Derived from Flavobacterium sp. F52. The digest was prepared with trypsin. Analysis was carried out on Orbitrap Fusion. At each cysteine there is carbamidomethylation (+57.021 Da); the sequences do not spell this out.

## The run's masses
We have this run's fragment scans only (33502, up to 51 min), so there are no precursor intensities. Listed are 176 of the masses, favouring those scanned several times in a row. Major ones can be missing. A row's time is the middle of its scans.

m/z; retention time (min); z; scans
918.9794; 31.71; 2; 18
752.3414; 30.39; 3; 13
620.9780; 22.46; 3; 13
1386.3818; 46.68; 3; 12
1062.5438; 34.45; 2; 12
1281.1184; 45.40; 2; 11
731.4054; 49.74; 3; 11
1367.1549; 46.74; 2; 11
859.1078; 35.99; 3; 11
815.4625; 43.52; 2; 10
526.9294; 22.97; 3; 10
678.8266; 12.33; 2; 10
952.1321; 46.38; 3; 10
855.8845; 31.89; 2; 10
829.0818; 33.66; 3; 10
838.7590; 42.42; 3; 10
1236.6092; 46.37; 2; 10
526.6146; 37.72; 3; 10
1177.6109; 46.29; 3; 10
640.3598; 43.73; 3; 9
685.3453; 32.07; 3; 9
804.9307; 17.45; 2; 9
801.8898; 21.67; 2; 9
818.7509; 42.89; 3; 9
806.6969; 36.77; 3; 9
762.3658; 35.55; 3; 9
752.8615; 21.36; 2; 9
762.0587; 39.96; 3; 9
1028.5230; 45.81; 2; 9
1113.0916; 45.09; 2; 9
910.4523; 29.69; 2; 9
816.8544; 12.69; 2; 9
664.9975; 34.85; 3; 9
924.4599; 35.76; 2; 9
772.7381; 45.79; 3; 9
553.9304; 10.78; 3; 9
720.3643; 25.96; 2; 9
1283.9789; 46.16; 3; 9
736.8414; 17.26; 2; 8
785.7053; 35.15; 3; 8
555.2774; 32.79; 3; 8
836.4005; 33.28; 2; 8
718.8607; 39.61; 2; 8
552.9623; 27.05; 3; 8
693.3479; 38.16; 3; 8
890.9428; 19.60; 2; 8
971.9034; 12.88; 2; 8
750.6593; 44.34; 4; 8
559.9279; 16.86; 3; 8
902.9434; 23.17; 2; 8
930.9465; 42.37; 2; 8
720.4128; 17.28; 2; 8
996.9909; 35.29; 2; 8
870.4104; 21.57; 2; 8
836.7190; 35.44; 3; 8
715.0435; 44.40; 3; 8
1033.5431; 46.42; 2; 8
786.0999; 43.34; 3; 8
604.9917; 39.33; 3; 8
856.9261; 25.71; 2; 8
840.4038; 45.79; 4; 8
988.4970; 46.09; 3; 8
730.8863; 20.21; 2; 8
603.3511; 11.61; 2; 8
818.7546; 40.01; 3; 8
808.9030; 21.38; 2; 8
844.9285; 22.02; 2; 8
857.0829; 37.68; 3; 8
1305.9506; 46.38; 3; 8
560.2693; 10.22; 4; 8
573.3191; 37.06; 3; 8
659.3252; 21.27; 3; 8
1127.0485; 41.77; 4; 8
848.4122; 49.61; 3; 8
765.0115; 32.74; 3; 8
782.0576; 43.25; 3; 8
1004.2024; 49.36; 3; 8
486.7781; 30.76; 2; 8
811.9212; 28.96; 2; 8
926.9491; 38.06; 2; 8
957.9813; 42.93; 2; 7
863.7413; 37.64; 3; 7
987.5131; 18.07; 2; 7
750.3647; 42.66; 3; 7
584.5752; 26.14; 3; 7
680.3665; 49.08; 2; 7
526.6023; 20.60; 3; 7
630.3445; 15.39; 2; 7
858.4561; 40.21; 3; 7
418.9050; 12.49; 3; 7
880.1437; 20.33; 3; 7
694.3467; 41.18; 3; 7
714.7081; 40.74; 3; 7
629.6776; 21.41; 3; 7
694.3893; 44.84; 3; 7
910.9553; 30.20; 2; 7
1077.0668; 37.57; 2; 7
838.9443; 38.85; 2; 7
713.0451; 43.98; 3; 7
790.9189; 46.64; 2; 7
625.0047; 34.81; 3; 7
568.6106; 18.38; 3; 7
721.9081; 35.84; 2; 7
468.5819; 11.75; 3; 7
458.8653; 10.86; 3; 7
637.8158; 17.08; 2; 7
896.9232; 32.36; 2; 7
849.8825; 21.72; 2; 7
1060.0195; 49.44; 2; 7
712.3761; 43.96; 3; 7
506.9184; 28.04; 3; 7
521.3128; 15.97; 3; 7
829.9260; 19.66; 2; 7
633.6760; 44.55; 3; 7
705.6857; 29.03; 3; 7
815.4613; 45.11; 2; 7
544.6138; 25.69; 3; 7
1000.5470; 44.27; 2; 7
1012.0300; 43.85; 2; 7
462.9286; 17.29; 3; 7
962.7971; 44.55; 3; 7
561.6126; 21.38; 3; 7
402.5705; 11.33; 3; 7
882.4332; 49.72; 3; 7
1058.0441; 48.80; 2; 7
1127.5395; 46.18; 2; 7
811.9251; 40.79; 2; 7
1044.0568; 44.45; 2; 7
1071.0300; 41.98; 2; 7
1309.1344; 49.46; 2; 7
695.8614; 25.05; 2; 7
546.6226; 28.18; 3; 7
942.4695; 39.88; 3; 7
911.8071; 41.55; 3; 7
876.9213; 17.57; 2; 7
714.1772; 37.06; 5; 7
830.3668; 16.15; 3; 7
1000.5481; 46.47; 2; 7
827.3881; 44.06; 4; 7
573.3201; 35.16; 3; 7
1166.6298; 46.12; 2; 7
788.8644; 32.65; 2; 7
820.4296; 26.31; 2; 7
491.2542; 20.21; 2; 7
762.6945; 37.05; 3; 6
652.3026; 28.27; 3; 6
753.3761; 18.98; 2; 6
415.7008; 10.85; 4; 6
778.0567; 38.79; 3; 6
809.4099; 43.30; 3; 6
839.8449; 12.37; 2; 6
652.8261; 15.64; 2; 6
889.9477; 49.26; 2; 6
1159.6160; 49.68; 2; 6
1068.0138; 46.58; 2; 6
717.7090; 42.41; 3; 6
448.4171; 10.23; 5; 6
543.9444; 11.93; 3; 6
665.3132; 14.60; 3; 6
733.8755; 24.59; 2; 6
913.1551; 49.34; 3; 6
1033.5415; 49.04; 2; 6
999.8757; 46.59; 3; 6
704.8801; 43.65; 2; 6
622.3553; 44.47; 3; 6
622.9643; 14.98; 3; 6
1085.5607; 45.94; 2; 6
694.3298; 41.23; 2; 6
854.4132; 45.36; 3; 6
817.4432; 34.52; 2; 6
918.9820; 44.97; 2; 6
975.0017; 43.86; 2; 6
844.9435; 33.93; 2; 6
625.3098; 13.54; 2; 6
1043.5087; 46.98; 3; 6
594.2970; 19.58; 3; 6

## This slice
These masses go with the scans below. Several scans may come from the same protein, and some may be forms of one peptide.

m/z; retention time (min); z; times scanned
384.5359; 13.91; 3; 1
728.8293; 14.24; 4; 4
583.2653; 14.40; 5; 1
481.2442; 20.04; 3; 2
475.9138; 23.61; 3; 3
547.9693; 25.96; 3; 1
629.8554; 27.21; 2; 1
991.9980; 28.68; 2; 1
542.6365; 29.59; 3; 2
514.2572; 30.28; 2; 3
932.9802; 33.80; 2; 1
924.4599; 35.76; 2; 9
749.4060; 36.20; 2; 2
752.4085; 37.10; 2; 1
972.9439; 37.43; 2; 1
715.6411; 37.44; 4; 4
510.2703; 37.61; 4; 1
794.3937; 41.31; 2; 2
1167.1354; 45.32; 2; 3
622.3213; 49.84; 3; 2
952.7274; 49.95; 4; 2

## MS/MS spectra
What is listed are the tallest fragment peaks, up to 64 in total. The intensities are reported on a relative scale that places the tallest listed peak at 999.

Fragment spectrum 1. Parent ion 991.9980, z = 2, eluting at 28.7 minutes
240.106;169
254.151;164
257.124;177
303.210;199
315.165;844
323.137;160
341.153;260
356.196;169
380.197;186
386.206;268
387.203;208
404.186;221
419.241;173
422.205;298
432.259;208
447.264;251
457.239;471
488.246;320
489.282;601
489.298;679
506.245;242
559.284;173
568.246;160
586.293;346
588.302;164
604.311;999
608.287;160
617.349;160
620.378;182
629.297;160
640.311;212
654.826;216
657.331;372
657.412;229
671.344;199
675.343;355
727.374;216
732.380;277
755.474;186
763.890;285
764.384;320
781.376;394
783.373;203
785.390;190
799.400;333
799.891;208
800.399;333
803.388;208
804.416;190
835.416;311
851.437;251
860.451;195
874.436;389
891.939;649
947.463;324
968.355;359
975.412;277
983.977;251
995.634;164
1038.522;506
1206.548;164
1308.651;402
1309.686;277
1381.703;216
Top candidate: TVNAAFAGAAAGSIYEGEKR (99%)
What each peak is: b(6) = 604.311 | b(3) = 315.165 | y(18)(2+) = 891.939 | y(4) = 489.282 | y(9) = 1038.522 | b(5) = 457.239 | y(13) = 1308.651 | y(6) = 781.376 | b(10) = 874.436 | b(7)-H2O = 657.331 | b(7) = 675.343 | b(6)-H2O = 586.293 | y(16)(2+) = 799.400 | y(15)(2+) = 763.890 | b(8) = 732.380 | b(4) = 386.206 | y(13)(2+) = 654.826 | y(3) = 432.259 | y(2) = 303.210 | b(9)-H2O = 785.390 | int. NAA = 257.124

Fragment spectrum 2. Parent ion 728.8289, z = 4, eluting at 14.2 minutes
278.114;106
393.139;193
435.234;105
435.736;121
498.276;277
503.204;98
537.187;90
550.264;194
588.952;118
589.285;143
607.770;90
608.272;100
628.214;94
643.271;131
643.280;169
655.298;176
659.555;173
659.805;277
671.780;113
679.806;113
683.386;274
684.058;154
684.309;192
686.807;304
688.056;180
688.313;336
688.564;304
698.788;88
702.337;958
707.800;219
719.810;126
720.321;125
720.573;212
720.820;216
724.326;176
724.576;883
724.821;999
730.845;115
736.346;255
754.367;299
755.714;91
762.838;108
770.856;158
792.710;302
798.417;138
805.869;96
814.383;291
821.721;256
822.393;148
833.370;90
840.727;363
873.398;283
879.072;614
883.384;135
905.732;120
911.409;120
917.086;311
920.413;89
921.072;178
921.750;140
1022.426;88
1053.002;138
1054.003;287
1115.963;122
Top candidate: YNN[Deamidated]GSDGVPKDHGVVSADDDADGKVHSR (95%)
What each peak is: parent-NH3(4+) isotope = 724.821 | y(20)(3+) = 702.337 | parent-NH3(4+) = 724.576 | y(26)(3+) = 879.072 | y(25)(3+) = 840.727 | y(27)(3+) = 917.086 | y(13)(2+) = 686.807 | y(23)(3+) = 792.710 | y(22)(3+) = 754.367 | b(16)(2+) = 814.383 | y(4) = 498.276 | y(26)(4+) isotope = 659.805 | y(6) = 683.386 | y(24)(3+) = 821.721 | y(14)(2+) = 736.346 | y(10)(2+) = 550.264 | b(3) = 393.139 | parent-H2O(4+) = 724.326 | y(26)(4+) = 659.555 | b(12)(2+) = 643.280 | b(15)(2+) = 770.856 | y(17)(3+) isotope = 589.285 | y(7) = 798.417 | y(20)(2+) = 1053.002 | y(17)(3+) = 588.952 | b(13)(2+) = 671.780 | b(2) = 278.114 | y(8)(2+) = 435.234 | y(11)(2+) isotope = 608.272 | b(16)-NH3(2+) = 805.869 | b(5) = 537.187 | y(11)(2+) = 607.770 | b(20)(2+) = 1022.426

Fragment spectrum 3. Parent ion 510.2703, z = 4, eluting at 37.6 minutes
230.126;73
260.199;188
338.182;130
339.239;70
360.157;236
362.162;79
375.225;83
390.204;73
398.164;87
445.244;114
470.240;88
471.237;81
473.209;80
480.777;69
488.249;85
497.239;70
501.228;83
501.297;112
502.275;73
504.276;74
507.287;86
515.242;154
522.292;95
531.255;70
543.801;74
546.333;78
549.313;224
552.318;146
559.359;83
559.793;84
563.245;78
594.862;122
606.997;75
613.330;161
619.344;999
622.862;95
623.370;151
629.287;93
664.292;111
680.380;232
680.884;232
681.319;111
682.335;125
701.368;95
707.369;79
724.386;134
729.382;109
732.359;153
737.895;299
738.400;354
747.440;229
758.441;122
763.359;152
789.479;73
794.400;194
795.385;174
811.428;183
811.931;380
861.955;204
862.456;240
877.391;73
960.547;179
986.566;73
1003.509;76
Top candidate: MALTFDDGKVNVKPFDIK (99%)
What each peak is: y(5) = 619.344 | y(13)(2+) isotope = 738.400 | y(13)(2+) = 737.895 | y(15)(2+) isotope = 862.456 | y(12)(2+) = 680.380 | y(12)(2+) isotope = 680.884 | y(6) = 747.440 | y(15)(2+) = 861.955 | y(2) = 260.199 | y(14)(2+) = 811.428 | y(8) = 960.547 | y(13)-NH3(2+) = 729.382 | y(4) = 522.292 | y(11)(2+) = 622.862 | b(13)-H2O(2+) = 701.368 | int. KPFD = 488.249 | y(3) = 375.225 | y(4)-H2O = 504.276 | b(10)-NH3(2+) = 531.255 | y(8)(2+) = 480.777

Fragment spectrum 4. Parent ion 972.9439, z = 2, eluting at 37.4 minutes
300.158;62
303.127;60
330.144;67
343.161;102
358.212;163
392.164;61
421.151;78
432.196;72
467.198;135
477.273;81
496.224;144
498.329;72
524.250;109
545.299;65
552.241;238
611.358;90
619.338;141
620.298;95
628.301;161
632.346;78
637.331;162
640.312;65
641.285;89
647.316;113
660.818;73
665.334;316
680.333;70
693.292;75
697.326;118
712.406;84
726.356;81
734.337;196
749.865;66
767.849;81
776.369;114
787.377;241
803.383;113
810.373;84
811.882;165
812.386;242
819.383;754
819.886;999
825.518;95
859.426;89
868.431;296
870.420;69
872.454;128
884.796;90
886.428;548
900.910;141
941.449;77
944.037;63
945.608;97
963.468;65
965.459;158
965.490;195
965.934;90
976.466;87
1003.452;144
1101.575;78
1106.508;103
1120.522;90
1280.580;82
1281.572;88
Top candidate: GSYPFICSFPGHVAMM[Oxidation]K (45%) or GSYPFICSFPGHVAM[Oxidation]MK (45%)
What each peak is for the leading candidate: y(14)(2+) isotope = 819.886 | y(14)(2+) = 819.383 | y(8) = 886.428 | b(6) = 665.334 | b(5) = 552.241 | int. PFI = 358.212 | a(6) = 637.331 | y(4) = 496.224 | y(15)(2+) = 900.910 | y(12)(2+) = 697.326 | b(6)-H2O = 647.316 | a(5) = 524.250 | y(10) = 1120.522 | y(14)-H2O(2+) = 810.373 | y(11) = 1280.580

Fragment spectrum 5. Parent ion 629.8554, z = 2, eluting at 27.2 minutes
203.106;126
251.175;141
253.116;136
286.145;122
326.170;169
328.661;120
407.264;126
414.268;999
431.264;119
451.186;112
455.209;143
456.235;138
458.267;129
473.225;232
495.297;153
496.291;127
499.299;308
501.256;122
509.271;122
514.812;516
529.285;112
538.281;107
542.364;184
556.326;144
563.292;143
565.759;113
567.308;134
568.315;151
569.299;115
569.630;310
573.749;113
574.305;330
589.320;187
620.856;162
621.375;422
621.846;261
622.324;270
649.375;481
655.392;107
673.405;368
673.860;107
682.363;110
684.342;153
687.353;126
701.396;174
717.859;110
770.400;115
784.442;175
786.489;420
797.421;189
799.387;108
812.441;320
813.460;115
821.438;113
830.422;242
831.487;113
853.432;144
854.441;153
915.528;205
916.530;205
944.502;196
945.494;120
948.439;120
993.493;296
Top candidate: ETLEIMKPIGK (99%)
What each peak is: y(4) = 414.268 | y(9)(2+) = 514.812 | y(7) = 786.489 | y(6) = 673.405 | b(4) = 473.225 | y(8) = 915.528 | y(8) isotope = 916.530 | y(5) = 542.364 | b(3)-H2O = 326.170 | parent-H2O(2+) = 620.856 | y(10)-H2O(2+) = 556.326 | b(4)-H2O = 455.209 | y(8)(2+) = 458.267 | a(2) = 203.106

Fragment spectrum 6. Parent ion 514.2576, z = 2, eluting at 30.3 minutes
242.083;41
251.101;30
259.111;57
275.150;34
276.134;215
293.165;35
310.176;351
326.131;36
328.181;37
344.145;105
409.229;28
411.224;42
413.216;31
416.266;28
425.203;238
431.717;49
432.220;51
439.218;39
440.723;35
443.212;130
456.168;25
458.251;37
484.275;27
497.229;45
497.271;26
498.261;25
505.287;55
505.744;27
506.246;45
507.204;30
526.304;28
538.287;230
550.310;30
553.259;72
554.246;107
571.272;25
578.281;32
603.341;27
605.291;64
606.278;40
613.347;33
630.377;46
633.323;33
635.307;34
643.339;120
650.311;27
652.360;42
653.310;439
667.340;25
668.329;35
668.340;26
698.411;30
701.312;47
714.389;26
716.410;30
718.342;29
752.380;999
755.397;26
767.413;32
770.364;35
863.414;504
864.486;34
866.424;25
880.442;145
Top candidate: FQVDLDYK (99%)
What each peak is: y(6) = 752.380 | y(7)-NH3 = 863.414 | y(5) = 653.310 | y(2) = 310.176 | y(3) = 425.203 | y(4) = 538.287 | b(2) = 276.134 | y(7) = 880.442 | int. VDLD = 443.212 | int. DLD = 344.145 | y(7)-H2O(2+) isotope = 432.220 | y(7)-H2O(2+) = 431.717 | b(6)-NH3 = 701.312 | y(7)(2+) = 440.723 | y(5)-H2O = 635.307 | int. DLDY = 507.204 | b(6) = 718.342 | parent-NH3(2+) = 505.744

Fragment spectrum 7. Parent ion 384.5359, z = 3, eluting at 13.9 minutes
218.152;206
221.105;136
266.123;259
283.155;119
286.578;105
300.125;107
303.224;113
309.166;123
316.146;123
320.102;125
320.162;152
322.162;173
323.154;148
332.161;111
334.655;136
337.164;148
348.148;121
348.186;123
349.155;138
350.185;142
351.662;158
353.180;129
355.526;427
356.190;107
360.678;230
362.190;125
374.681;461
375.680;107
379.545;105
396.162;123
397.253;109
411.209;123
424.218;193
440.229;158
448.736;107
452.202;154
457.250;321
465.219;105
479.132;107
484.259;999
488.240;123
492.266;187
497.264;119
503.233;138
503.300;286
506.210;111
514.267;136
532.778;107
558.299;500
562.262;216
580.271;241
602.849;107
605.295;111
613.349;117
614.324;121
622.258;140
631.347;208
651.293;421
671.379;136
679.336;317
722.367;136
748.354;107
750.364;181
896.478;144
Top candidate: SPAGAHQWVAK (99%)
What each peak is: y(9)(2+) = 484.259 | y(10)(3+) = 355.526 | y(4) = 503.300 | int. GAH = 266.123 | y(5) = 631.347 | y(2) = 218.152 | y(8)-NH3(2+) = 440.229 | int. HQW = 452.202 | int. AHQ = 337.164 | y(8) = 896.478 | b(6)-H2O = 503.233 | b(7)-H2O(2+) = 316.146 | y(5)-NH3 = 614.324 | y(8)(2+) = 448.736 | y(10)(2+) = 532.778

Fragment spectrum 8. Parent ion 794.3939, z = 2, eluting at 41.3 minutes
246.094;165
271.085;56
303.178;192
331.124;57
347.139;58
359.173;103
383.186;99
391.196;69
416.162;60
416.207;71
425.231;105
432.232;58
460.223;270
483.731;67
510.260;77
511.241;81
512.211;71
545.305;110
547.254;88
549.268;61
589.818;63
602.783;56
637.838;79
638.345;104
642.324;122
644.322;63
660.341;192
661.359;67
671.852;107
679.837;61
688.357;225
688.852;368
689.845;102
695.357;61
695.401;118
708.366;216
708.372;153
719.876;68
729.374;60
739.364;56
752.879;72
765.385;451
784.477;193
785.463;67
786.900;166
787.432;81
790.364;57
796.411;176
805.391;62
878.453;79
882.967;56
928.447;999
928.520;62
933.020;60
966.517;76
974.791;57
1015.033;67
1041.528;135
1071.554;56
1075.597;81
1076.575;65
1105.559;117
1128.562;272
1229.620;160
Top candidate: MNLTSIYGYIEQR (99%)
What each peak is: y(7) = 928.447 | y(6) = 765.385 | y(9) = 1128.562 | b(4) = 460.223 | y(5) = 708.366 | y(2) = 303.178 | b(6) = 660.341 | b(2) = 246.094 | y(10) = 1229.620 | y(8) = 1041.528 | b(6)-H2O = 642.324 | y(4) = 545.305 | y(11)(2+) = 671.852 | b(3) = 359.173 | b(5) = 547.254 | y(12)-H2O(2+) = 719.876 | b(7)-H2O = 805.391

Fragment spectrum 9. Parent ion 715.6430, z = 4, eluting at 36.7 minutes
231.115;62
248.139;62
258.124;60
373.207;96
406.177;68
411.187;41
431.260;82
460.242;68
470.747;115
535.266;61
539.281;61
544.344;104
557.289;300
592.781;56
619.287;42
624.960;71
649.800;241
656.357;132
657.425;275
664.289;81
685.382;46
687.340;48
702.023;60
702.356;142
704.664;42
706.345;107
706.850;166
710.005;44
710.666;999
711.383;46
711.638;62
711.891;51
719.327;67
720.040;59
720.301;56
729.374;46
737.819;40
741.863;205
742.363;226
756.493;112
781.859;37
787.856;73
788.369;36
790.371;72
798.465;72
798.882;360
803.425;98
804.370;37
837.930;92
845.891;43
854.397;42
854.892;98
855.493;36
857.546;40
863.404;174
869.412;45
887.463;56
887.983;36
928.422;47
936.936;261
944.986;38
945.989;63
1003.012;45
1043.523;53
Top candidate: none found

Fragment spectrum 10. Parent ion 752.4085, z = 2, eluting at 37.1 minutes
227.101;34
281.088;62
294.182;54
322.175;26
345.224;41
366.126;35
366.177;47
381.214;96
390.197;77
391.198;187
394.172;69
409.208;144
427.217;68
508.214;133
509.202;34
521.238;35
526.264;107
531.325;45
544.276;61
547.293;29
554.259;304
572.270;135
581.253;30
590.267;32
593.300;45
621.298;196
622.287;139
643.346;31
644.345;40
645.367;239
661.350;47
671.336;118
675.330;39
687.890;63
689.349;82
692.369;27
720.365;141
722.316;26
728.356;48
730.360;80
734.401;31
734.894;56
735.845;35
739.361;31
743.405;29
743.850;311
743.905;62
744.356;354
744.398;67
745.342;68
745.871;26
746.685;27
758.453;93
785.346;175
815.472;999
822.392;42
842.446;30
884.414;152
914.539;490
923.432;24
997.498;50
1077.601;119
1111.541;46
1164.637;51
Top candidate: EPLSYVGINSVGLR (99%)
What each peak is: y(8) = 815.472 | y(9) = 914.539 | y(6) = 645.367 | b(4)-H2O = 409.208 | b(5)-H2O = 572.270 | y(10) = 1077.601 | b(6)-H2O = 671.336 | y(7) = 758.453 | b(6) = 689.349 | b(4) = 427.217 | y(13)(2+) = 687.890 | y(11) = 1164.637 | b(7)-H2O = 728.356 | a(6) = 661.350 | y(5) = 531.325 | y(3) = 345.224 | b(2) = 227.101 | parent-H2O(2+) = 743.405 | b(3)-H2O = 322.175

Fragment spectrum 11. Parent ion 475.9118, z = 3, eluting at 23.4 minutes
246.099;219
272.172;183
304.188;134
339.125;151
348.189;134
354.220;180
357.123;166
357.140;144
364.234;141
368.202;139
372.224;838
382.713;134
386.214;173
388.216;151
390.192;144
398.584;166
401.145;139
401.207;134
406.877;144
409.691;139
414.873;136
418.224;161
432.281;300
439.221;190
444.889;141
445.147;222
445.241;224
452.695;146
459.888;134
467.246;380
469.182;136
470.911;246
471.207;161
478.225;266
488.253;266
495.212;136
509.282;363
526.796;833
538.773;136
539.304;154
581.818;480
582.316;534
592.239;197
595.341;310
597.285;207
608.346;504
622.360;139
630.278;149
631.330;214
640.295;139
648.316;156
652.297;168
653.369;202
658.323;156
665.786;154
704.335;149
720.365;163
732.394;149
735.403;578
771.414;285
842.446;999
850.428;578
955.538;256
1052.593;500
Top candidate: MNQPLAYVHPGAK (99%)
What each peak is: y(8) = 842.446 | y(4) = 372.224 | y(10)(2+) = 526.796 | y(11)-NH3(2+) = 582.316 | y(6) = 608.346 | y(10) = 1052.593 | y(5) = 509.282 | y(7) = 771.414 | y(9) = 955.538 | int. PLAY = 445.241 | y(7)(2+) = 386.214 | b(3)-NH3 = 357.123 | b(4) = 471.207 | int. LAY = 348.189

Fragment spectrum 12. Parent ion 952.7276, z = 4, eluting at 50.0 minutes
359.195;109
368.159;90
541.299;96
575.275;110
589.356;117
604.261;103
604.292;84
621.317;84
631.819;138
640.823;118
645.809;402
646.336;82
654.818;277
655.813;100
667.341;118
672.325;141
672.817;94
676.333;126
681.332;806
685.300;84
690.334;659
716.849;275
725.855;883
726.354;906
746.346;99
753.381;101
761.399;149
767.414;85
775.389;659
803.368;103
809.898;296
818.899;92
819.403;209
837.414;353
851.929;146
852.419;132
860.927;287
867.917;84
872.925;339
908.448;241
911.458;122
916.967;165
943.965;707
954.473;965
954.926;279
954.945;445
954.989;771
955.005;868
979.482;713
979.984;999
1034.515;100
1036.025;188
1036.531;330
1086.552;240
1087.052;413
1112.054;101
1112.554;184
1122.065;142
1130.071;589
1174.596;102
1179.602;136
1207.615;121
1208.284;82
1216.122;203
Top candidate: TSVAFSLKEDETAAVSTIAAAAPHYLESWGDVEITK (90%)
What each peak is: y(18)(2+) isotope = 979.984 | b(28)(3+) = 954.473 | b(14)(2+) isotope = 726.354 | b(14)(2+) = 725.855 | b(13)-H2O(2+) = 681.332 | y(18)(2+) = 979.482 | y(17)(2+) = 943.965 | b(13)(2+) = 690.334 | b(15)(2+) = 775.389 | y(21)(2+) = 1130.071 | y(20)(2+) isotope = 1087.052 | b(12)-H2O(2+) = 645.809 | y(14)(2+) = 837.414 | y(15)(2+) = 872.925 | y(19)(2+) isotope = 1036.531 | b(16)-H2O(2+) = 809.898 | b(17)-NH3(2+) = 860.927 | b(12)(2+) = 654.818 | b(14)-H2O(2+) = 716.849 | y(16)(2+) = 908.448 | y(20)(2+) = 1086.552 | y(19)(2+) = 1036.025 | b(18)-H2O(2+) = 916.967 | y(7) = 761.399 | y(22)(2+) = 1179.602 | y(5) = 589.356 | b(6)-H2O = 575.275 | b(4) = 359.195 | y(9) = 1034.515 | b(16)(2+) = 818.899 | b(11)(2+) = 604.292

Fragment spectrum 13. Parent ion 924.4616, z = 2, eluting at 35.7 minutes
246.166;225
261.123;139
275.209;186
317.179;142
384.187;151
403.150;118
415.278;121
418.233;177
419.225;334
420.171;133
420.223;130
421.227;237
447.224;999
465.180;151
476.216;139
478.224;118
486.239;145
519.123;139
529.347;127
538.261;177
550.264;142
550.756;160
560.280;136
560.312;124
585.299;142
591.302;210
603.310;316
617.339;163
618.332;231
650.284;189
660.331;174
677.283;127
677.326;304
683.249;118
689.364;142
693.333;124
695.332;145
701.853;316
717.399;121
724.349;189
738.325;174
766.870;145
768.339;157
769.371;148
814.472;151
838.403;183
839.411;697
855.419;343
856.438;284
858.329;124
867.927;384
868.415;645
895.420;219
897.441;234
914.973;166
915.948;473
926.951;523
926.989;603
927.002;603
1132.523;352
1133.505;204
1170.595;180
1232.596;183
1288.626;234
Top candidate: IGFELGVNYYTSNDKK (99%)
What each peak is: b(4) = 447.224 | y(14)(2+) = 839.411 | parent-NH3(2+) = 915.948 | y(15)(2+) = 867.927 | y(9) = 1132.523 | y(7) = 855.419 | y(11) = 1288.626 | y(5) = 591.302 | y(2) = 275.209 | y(7)-NH3 = 838.403 | b(6) = 617.339 | b(5) = 560.312

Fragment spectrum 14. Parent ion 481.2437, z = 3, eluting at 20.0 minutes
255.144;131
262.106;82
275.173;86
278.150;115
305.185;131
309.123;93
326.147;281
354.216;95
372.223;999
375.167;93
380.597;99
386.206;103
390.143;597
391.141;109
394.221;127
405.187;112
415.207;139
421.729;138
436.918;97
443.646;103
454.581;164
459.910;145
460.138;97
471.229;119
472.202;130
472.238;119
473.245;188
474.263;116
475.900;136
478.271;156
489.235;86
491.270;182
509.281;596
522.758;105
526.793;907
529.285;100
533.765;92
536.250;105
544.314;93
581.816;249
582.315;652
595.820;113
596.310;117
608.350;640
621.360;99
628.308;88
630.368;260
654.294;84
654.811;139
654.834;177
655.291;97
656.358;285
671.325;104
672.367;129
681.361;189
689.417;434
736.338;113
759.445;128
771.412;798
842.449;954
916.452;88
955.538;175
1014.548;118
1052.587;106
Compared with scan 11, the neutral mass is about 16.00 Da heavier. Recurring here: that scan's y(5), y(6), y(7), y(7)(2+), y(8), y(9), y(10) and y(10)(2+).
Top candidate: M[Oxidation]NQPLAYVHPGAK (99%)
What each peak is: y(4) = 372.223 | y(8) = 842.449 | y(10)(2+) = 526.793 | y(7) = 771.412 | y(11)-NH3(2+) = 582.315 | y(6) = 608.350 | b(3) = 390.143 | y(5) = 509.281 | b(3)-CH4SO = 326.147 | y(9) = 955.538 | y(9)(2+) = 478.271 | parent-CH4SO(3+) = 459.910 | y(8)(2+) = 421.729 | y(5)(2+) = 255.144 | y(11)(3+) = 394.221 | y(10) = 1052.587 | b(6) = 671.325 | y(7)(2+) = 386.206 | int. PLAYV = 544.314 | y(3) = 275.173 | b(6)-NH3 = 654.294

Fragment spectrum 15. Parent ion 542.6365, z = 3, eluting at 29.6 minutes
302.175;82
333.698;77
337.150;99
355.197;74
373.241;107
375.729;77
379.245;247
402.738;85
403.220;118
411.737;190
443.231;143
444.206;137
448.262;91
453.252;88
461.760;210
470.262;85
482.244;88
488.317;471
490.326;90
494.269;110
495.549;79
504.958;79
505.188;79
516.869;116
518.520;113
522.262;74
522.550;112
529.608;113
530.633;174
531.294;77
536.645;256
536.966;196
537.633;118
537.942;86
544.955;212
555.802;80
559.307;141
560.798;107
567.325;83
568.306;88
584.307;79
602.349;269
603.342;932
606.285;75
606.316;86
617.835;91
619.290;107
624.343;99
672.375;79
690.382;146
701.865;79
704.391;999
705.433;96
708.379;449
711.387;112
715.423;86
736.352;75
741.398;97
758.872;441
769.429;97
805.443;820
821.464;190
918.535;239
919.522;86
Top candidate: KHLPTMLTTDLSLR (90%)
What each peak is: y(6) = 704.391 | y(5) = 603.342 | y(7) = 805.443 | y(4) = 488.317 | b(6) = 708.379 | parent-H2O(3+) = 536.645 | b(3) = 379.245 | y(8) = 918.535 | b(8)(2+) = 461.760 | parent-NH3(3+) = 536.966 | b(7) = 821.464 | b(6)-H2O = 690.382 | int. LPTM = 443.231 | y(7)(2+) = 403.220 | b(10)-H2O(2+) = 560.798 | y(11)(2+) = 624.343 | b(11)-NH3(2+) = 617.835 | b(8)-NH3(2+) = 453.252 | y(5)(2+) = 302.175 | y(12)-NH3(2+) = 672.375

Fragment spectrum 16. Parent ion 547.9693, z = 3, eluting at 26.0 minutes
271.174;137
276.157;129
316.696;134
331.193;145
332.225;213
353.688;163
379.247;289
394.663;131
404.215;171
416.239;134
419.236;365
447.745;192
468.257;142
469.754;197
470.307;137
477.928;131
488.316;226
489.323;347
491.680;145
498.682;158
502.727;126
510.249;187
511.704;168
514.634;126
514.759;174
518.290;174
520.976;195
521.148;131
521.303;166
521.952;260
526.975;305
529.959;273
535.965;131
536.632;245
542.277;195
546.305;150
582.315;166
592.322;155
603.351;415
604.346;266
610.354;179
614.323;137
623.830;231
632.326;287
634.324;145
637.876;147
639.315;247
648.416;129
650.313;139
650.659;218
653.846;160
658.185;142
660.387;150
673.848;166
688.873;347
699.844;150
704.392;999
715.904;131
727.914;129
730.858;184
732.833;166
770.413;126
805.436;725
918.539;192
Compared with scan 15, this peptide measures about 16.00 Da heavier. The peaks in common include that scan's b(3), y(4), y(5), y(6), y(7) and y(8). Moved by the same mass, divided by the ion's charge: that scan's b(8)(2+) to 469.754.
Top candidate: KHLPTM[Oxidation]LTTDLSLR (99%)
What each peak is: y(6) = 704.392 | y(7) = 805.436 | y(5) = 603.351 | b(7)(2+) = 419.236 | y(12)(2+) = 688.873 | b(3) = 379.247 | y(11)(2+) = 632.326 | y(11)-NH3(2+) = 623.830 | y(4) = 488.316 | b(8)(2+) = 469.754 | y(8) = 918.539 | b(6)-H2O(2+) = 353.688 | y(2)-NH3 = 271.174 | y(4)-H2O = 470.307

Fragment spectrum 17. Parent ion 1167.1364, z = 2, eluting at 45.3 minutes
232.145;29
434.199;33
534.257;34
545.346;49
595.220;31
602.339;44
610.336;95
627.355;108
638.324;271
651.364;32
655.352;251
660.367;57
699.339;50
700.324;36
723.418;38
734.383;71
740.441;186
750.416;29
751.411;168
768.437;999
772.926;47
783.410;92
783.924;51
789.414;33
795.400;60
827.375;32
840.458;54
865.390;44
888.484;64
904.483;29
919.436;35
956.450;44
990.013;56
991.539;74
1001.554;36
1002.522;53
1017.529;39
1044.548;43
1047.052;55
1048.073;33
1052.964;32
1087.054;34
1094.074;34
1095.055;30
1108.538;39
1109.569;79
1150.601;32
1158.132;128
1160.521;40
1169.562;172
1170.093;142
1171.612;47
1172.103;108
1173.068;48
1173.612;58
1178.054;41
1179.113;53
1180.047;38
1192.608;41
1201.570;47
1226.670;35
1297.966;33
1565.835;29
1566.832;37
Top candidate: QLLGGWLPQNPQIVEDWIVK (90%)
What each peak is: b(7) = 768.437 | b(6)-NH3 = 638.324 | b(6) = 655.352 | a(7) = 740.441 | b(7)-NH3 = 751.411 | parent-H2O(2+) = 1158.132 | a(6) = 627.355 | y(13)(2+) = 783.410 | y(7) = 888.484 | y(5) = 660.367 | y(17)(2+) = 990.013 | y(4) = 545.346 | y(13) isotope = 1566.832 | y(8) = 1001.554 | y(10) = 1226.670 | y(19)-H2O(2+) = 1094.074 | y(6) = 789.414 | b(7)-H2O = 750.416 | y(13) = 1565.835

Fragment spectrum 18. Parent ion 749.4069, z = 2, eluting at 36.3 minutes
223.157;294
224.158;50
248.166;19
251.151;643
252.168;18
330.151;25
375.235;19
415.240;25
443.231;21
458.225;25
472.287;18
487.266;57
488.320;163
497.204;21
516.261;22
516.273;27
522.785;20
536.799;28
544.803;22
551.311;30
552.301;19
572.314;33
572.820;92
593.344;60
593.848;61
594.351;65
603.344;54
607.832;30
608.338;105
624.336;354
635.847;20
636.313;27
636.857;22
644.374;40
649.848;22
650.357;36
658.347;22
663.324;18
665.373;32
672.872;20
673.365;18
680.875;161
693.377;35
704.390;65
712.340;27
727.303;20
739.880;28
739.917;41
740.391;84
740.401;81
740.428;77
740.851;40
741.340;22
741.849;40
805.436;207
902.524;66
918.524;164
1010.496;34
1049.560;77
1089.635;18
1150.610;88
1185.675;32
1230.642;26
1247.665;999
Against scan 15, this peptide measures about 128.09 Da lighter. The peaks in common include that scan's y(4), y(5), y(6), y(7), y(8) and y(11)(2+). Shifted by that mass: that scan's b(3) to 251.151 (b(2) here), b(7) to 693.377 (b(6) here).
Top candidate: HLPTMLTTDLSLR (99%)
What each peak is: y(11) = 1247.665 | b(2) = 251.151 | y(11)(2+) = 624.336 | a(2) = 223.157 | y(7) = 805.436 | y(8) = 918.524 | y(4) = 488.320 | y(12)(2+) = 680.875 | y(10) = 1150.610 | parent-H2O(2+) = 740.401 | y(9) = 1049.560 | y(6) = 704.390 | y(5) = 603.344 | a(2) isotope = 224.158 | b(6) = 693.377 | b(9) = 1010.496 | y(9)-H2O(2+) = 516.273 | y(11)-NH3 = 1230.642 | int. LPTM = 443.231 | y(3) = 375.235

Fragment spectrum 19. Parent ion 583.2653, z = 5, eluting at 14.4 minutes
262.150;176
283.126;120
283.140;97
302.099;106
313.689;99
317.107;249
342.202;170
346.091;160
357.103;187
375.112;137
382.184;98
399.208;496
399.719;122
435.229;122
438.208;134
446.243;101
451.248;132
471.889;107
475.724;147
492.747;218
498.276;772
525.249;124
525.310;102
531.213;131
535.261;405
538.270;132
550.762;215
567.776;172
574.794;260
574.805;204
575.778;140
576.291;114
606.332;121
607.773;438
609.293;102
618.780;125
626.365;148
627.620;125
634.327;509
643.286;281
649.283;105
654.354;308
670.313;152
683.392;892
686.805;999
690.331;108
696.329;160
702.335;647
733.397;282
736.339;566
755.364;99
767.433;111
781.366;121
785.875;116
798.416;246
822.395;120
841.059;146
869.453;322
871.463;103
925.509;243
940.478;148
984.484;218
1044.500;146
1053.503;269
The same neutral mass as scan 2, at another charge and at about the same time. Recurring here: scan 2's y(4), y(6), y(7), y(8)(2+), y(11)(2+), y(13)(2+), y(14)(2+) and y(20)(3+).
Top candidate: YNN[Deamidated]GSDGVPKDHGVVSADDDADGKVHSR (65%) or YN[Deamidated]NGSDGVPKDHGVVSADDDADGKVHSR (25%)
What each peak is for the leading candidate: y(13)(2+) = 686.805 | y(6) = 683.392 | y(4) = 498.276 | y(20)(3+) = 702.335 | y(14)(2+) = 736.339 | int. PKDHGV = 634.327 | y(3) = 399.208 | y(11)(2+) = 607.773 | int. PKDHG = 535.261 | y(8) = 869.453 | int. GSDG = 317.107 | y(7) = 798.416 | y(9)(2+) = 492.747 | y(9) = 984.484 | y(2) = 262.150 | y(6)(2+) = 342.202 | y(5) = 626.365 | y(20)-NH3(2+) = 1044.500 | int. N[Deamidated]GSD = 375.112 | int. KDHG = 438.208 | y(7)(2+) = 399.719 | y(8)(2+) = 435.229 | y(15)(2+) = 785.875 | int. ADD = 302.099 | y(5)(2+) = 313.689 | y(3)-NH3 = 382.184

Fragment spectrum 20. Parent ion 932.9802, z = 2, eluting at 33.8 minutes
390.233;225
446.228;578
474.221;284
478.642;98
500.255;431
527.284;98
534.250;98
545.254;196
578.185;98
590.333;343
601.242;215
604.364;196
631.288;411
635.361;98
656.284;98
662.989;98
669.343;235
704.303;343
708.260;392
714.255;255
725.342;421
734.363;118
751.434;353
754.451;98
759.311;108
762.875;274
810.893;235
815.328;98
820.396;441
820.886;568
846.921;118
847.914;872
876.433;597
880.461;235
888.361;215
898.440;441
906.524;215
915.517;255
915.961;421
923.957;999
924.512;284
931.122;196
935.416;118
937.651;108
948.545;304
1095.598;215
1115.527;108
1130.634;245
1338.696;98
Top candidate: LIGGGEEDTIEFTIDKK (50%) or LLGGGEEDTIEFTIDKK (50%)
What each peak is for the leading candidate: parent-H2O(2+) = 923.957 | y(16)(2+) = 876.433 | y(6) = 751.434 | y(13)(2+) = 762.875 | y(15)-H2O(2+) = 810.893 | y(7) = 880.461 | y(3) = 390.233 | y(5) = 604.364 | y(12)(2+) = 734.363 | b(6) = 527.284 | y(11) = 1338.696

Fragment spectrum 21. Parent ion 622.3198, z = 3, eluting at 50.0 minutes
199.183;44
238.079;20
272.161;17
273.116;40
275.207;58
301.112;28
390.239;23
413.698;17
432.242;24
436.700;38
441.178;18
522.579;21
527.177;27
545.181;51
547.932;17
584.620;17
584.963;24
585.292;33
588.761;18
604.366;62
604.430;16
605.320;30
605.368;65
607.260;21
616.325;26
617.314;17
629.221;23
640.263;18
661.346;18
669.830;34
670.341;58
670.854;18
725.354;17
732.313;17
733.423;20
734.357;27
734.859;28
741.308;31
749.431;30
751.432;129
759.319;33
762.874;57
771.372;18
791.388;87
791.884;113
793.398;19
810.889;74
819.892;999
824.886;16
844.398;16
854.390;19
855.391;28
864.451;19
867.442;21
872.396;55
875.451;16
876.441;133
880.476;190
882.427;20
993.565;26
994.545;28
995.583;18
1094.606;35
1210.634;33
Top candidate: LIGGGEEDTIEFTIDKK (50%) or LLGGGEEDTIEFTIDKK (50%)
What each peak is for the leading candidate: y(15)(2+) = 819.892 | y(7) = 880.476 | y(16)(2+) = 876.441 | y(6) = 751.432 | y(14)(2+) isotope = 791.884 | y(14)(2+) = 791.388 | y(15)-H2O(2+) = 810.889 | y(5) = 604.366 | y(2) = 275.207 | y(13)(2+) = 762.874 | b(9) = 872.396 | a(2) = 199.183 | y(9) = 1094.606 | y(10)(2+) = 605.320 | int. GGGE = 301.112 | y(12)(2+) isotope = 734.859 | y(12)(2+) = 734.357 | y(8) = 993.565 | parent-H2O(3+) = 616.325 | y(3) = 390.239 | y(16)-H2O(2+) = 867.442 | y(6)-H2O = 733.423 | b(9)-H2O = 854.390 | y(12)-H2O(2+) = 725.354 | a(9) = 844.398

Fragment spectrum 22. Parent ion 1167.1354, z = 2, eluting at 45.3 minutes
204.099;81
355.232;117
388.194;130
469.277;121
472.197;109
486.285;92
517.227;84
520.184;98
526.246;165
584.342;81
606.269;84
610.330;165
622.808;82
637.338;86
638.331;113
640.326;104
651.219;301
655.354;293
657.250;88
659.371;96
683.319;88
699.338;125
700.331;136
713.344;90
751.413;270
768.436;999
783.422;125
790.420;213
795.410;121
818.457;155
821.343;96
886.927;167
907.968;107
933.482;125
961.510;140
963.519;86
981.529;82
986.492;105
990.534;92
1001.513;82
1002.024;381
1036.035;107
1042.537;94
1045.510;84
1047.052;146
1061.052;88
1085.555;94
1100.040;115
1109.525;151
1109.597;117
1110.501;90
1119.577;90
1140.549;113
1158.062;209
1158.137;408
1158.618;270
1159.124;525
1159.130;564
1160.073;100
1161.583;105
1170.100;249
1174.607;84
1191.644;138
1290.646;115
Same precursor as scan 17 and at about the same time. Recurring here: that scan's b(6), b(7) and y(13)(2+).
Top candidate: QLLGGWLPQNPQIVEDWIVK (90%)
What each peak is: b(7) = 768.436 | parent-NH3(2+) isotope = 1159.124 | parent-H2O(2+) = 1158.137 | b(6) = 655.354 | b(7)-NH3 = 751.413 | parent-NH3(2+) = 1158.618 | y(16)(2+) = 961.510 | y(13)(2+) = 783.422 | b(5) = 469.277 | b(3) = 355.232 | b(6)-NH3 = 638.331 | b(6)-H2O = 637.338

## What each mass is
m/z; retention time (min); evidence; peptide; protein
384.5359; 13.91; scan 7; SPAGAHQWVAK; katG
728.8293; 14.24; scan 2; YNN[Deamidated]GSDGVPKDHGVVSADDDADGKVHSR; -
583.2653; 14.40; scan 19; YNN[Deamidated]GSDGVPKDHGVVSADDDADGKVHSR (site uncertain); -
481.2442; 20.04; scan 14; M[Oxidation]NQPLAYVHPGAK; Acyl-[acyl-carrier-protein]--UDP-N-acetylglucosamine O-acyltransferase (A0A1G5FWJ7)
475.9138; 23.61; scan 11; MNQPLAYVHPGAK; Acyl-[acyl-carrier-protein]--UDP-N-acetylglucosamine O-acyltransferase (A0A1G5FWJ7)
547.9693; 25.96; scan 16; KHLPTM[Oxidation]LTTDLSLR; katG
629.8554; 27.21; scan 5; ETLEIMKPIGK; -
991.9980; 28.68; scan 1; TVNAAFAGAAAGSIYEGEKR; -
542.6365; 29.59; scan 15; KHLPTMLTTDLSLR; katG
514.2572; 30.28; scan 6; FQVDLDYK; -
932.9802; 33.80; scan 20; LIGGGEEDTIEFTIDKK (I or L uncertain); Azurin-2 (A0AAC9CWR8)
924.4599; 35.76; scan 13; IGFELGVNYYTSNDKK; -
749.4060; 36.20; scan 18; HLPTMLTTDLSLR; katG
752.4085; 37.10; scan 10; EPLSYVGINSVGLR; Acyl-[acyl-carrier-protein]--UDP-N-acetylglucosamine O-acyltransferase (A0A1G5FWJ7)
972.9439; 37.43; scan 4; GSYPFICSFPGHVAMM[Oxidation]K (site uncertain); Azurin-2 (A0AAC9CWR8)
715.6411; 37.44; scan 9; unassigned; -
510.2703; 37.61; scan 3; MALTFDDGKVNVKPFDIK; -
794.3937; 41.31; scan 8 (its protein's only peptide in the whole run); MNLTSIYGYIEQR; Na+/solute symporter (A0A444W4P2) (rests on one peptide)
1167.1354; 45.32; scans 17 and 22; QLLGGWLPQNPQIVEDWIVK; -
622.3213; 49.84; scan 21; LIGGGEEDTIEFTIDKK (I or L uncertain); Azurin-2 (A0AAC9CWR8)
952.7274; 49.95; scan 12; TSVAFSLKEDETAAVSTIAAAAPHYLESWGDVEITK; -

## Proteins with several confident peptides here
- Scans 4, 20 and 21: 2 peptides of Azurin-2 (BB050_00226, A0AAC9CWR8, Flavobacterium anhuiense). These scans cover residues 136-169 of its 175 residues.
- Scans 7, 15, 16 and 18: 3 peptides of Catalase-peroxidase (katG, A0AAC9D5R6, Flavobacterium anhuiense). These scans cover residues 364-374 and 389-402 of its 758 residues.
- Scans 10, 11 and 14: 2 peptides of Acyl-[acyl-carrier-protein]--UDP-N-acetylglucosamine O-acyltransferase (lpxA_2, A0A1G5FWJ7, Flavobacterium anhuiense). These scans cover residues 1-13 and 183-196 of its 261 residues.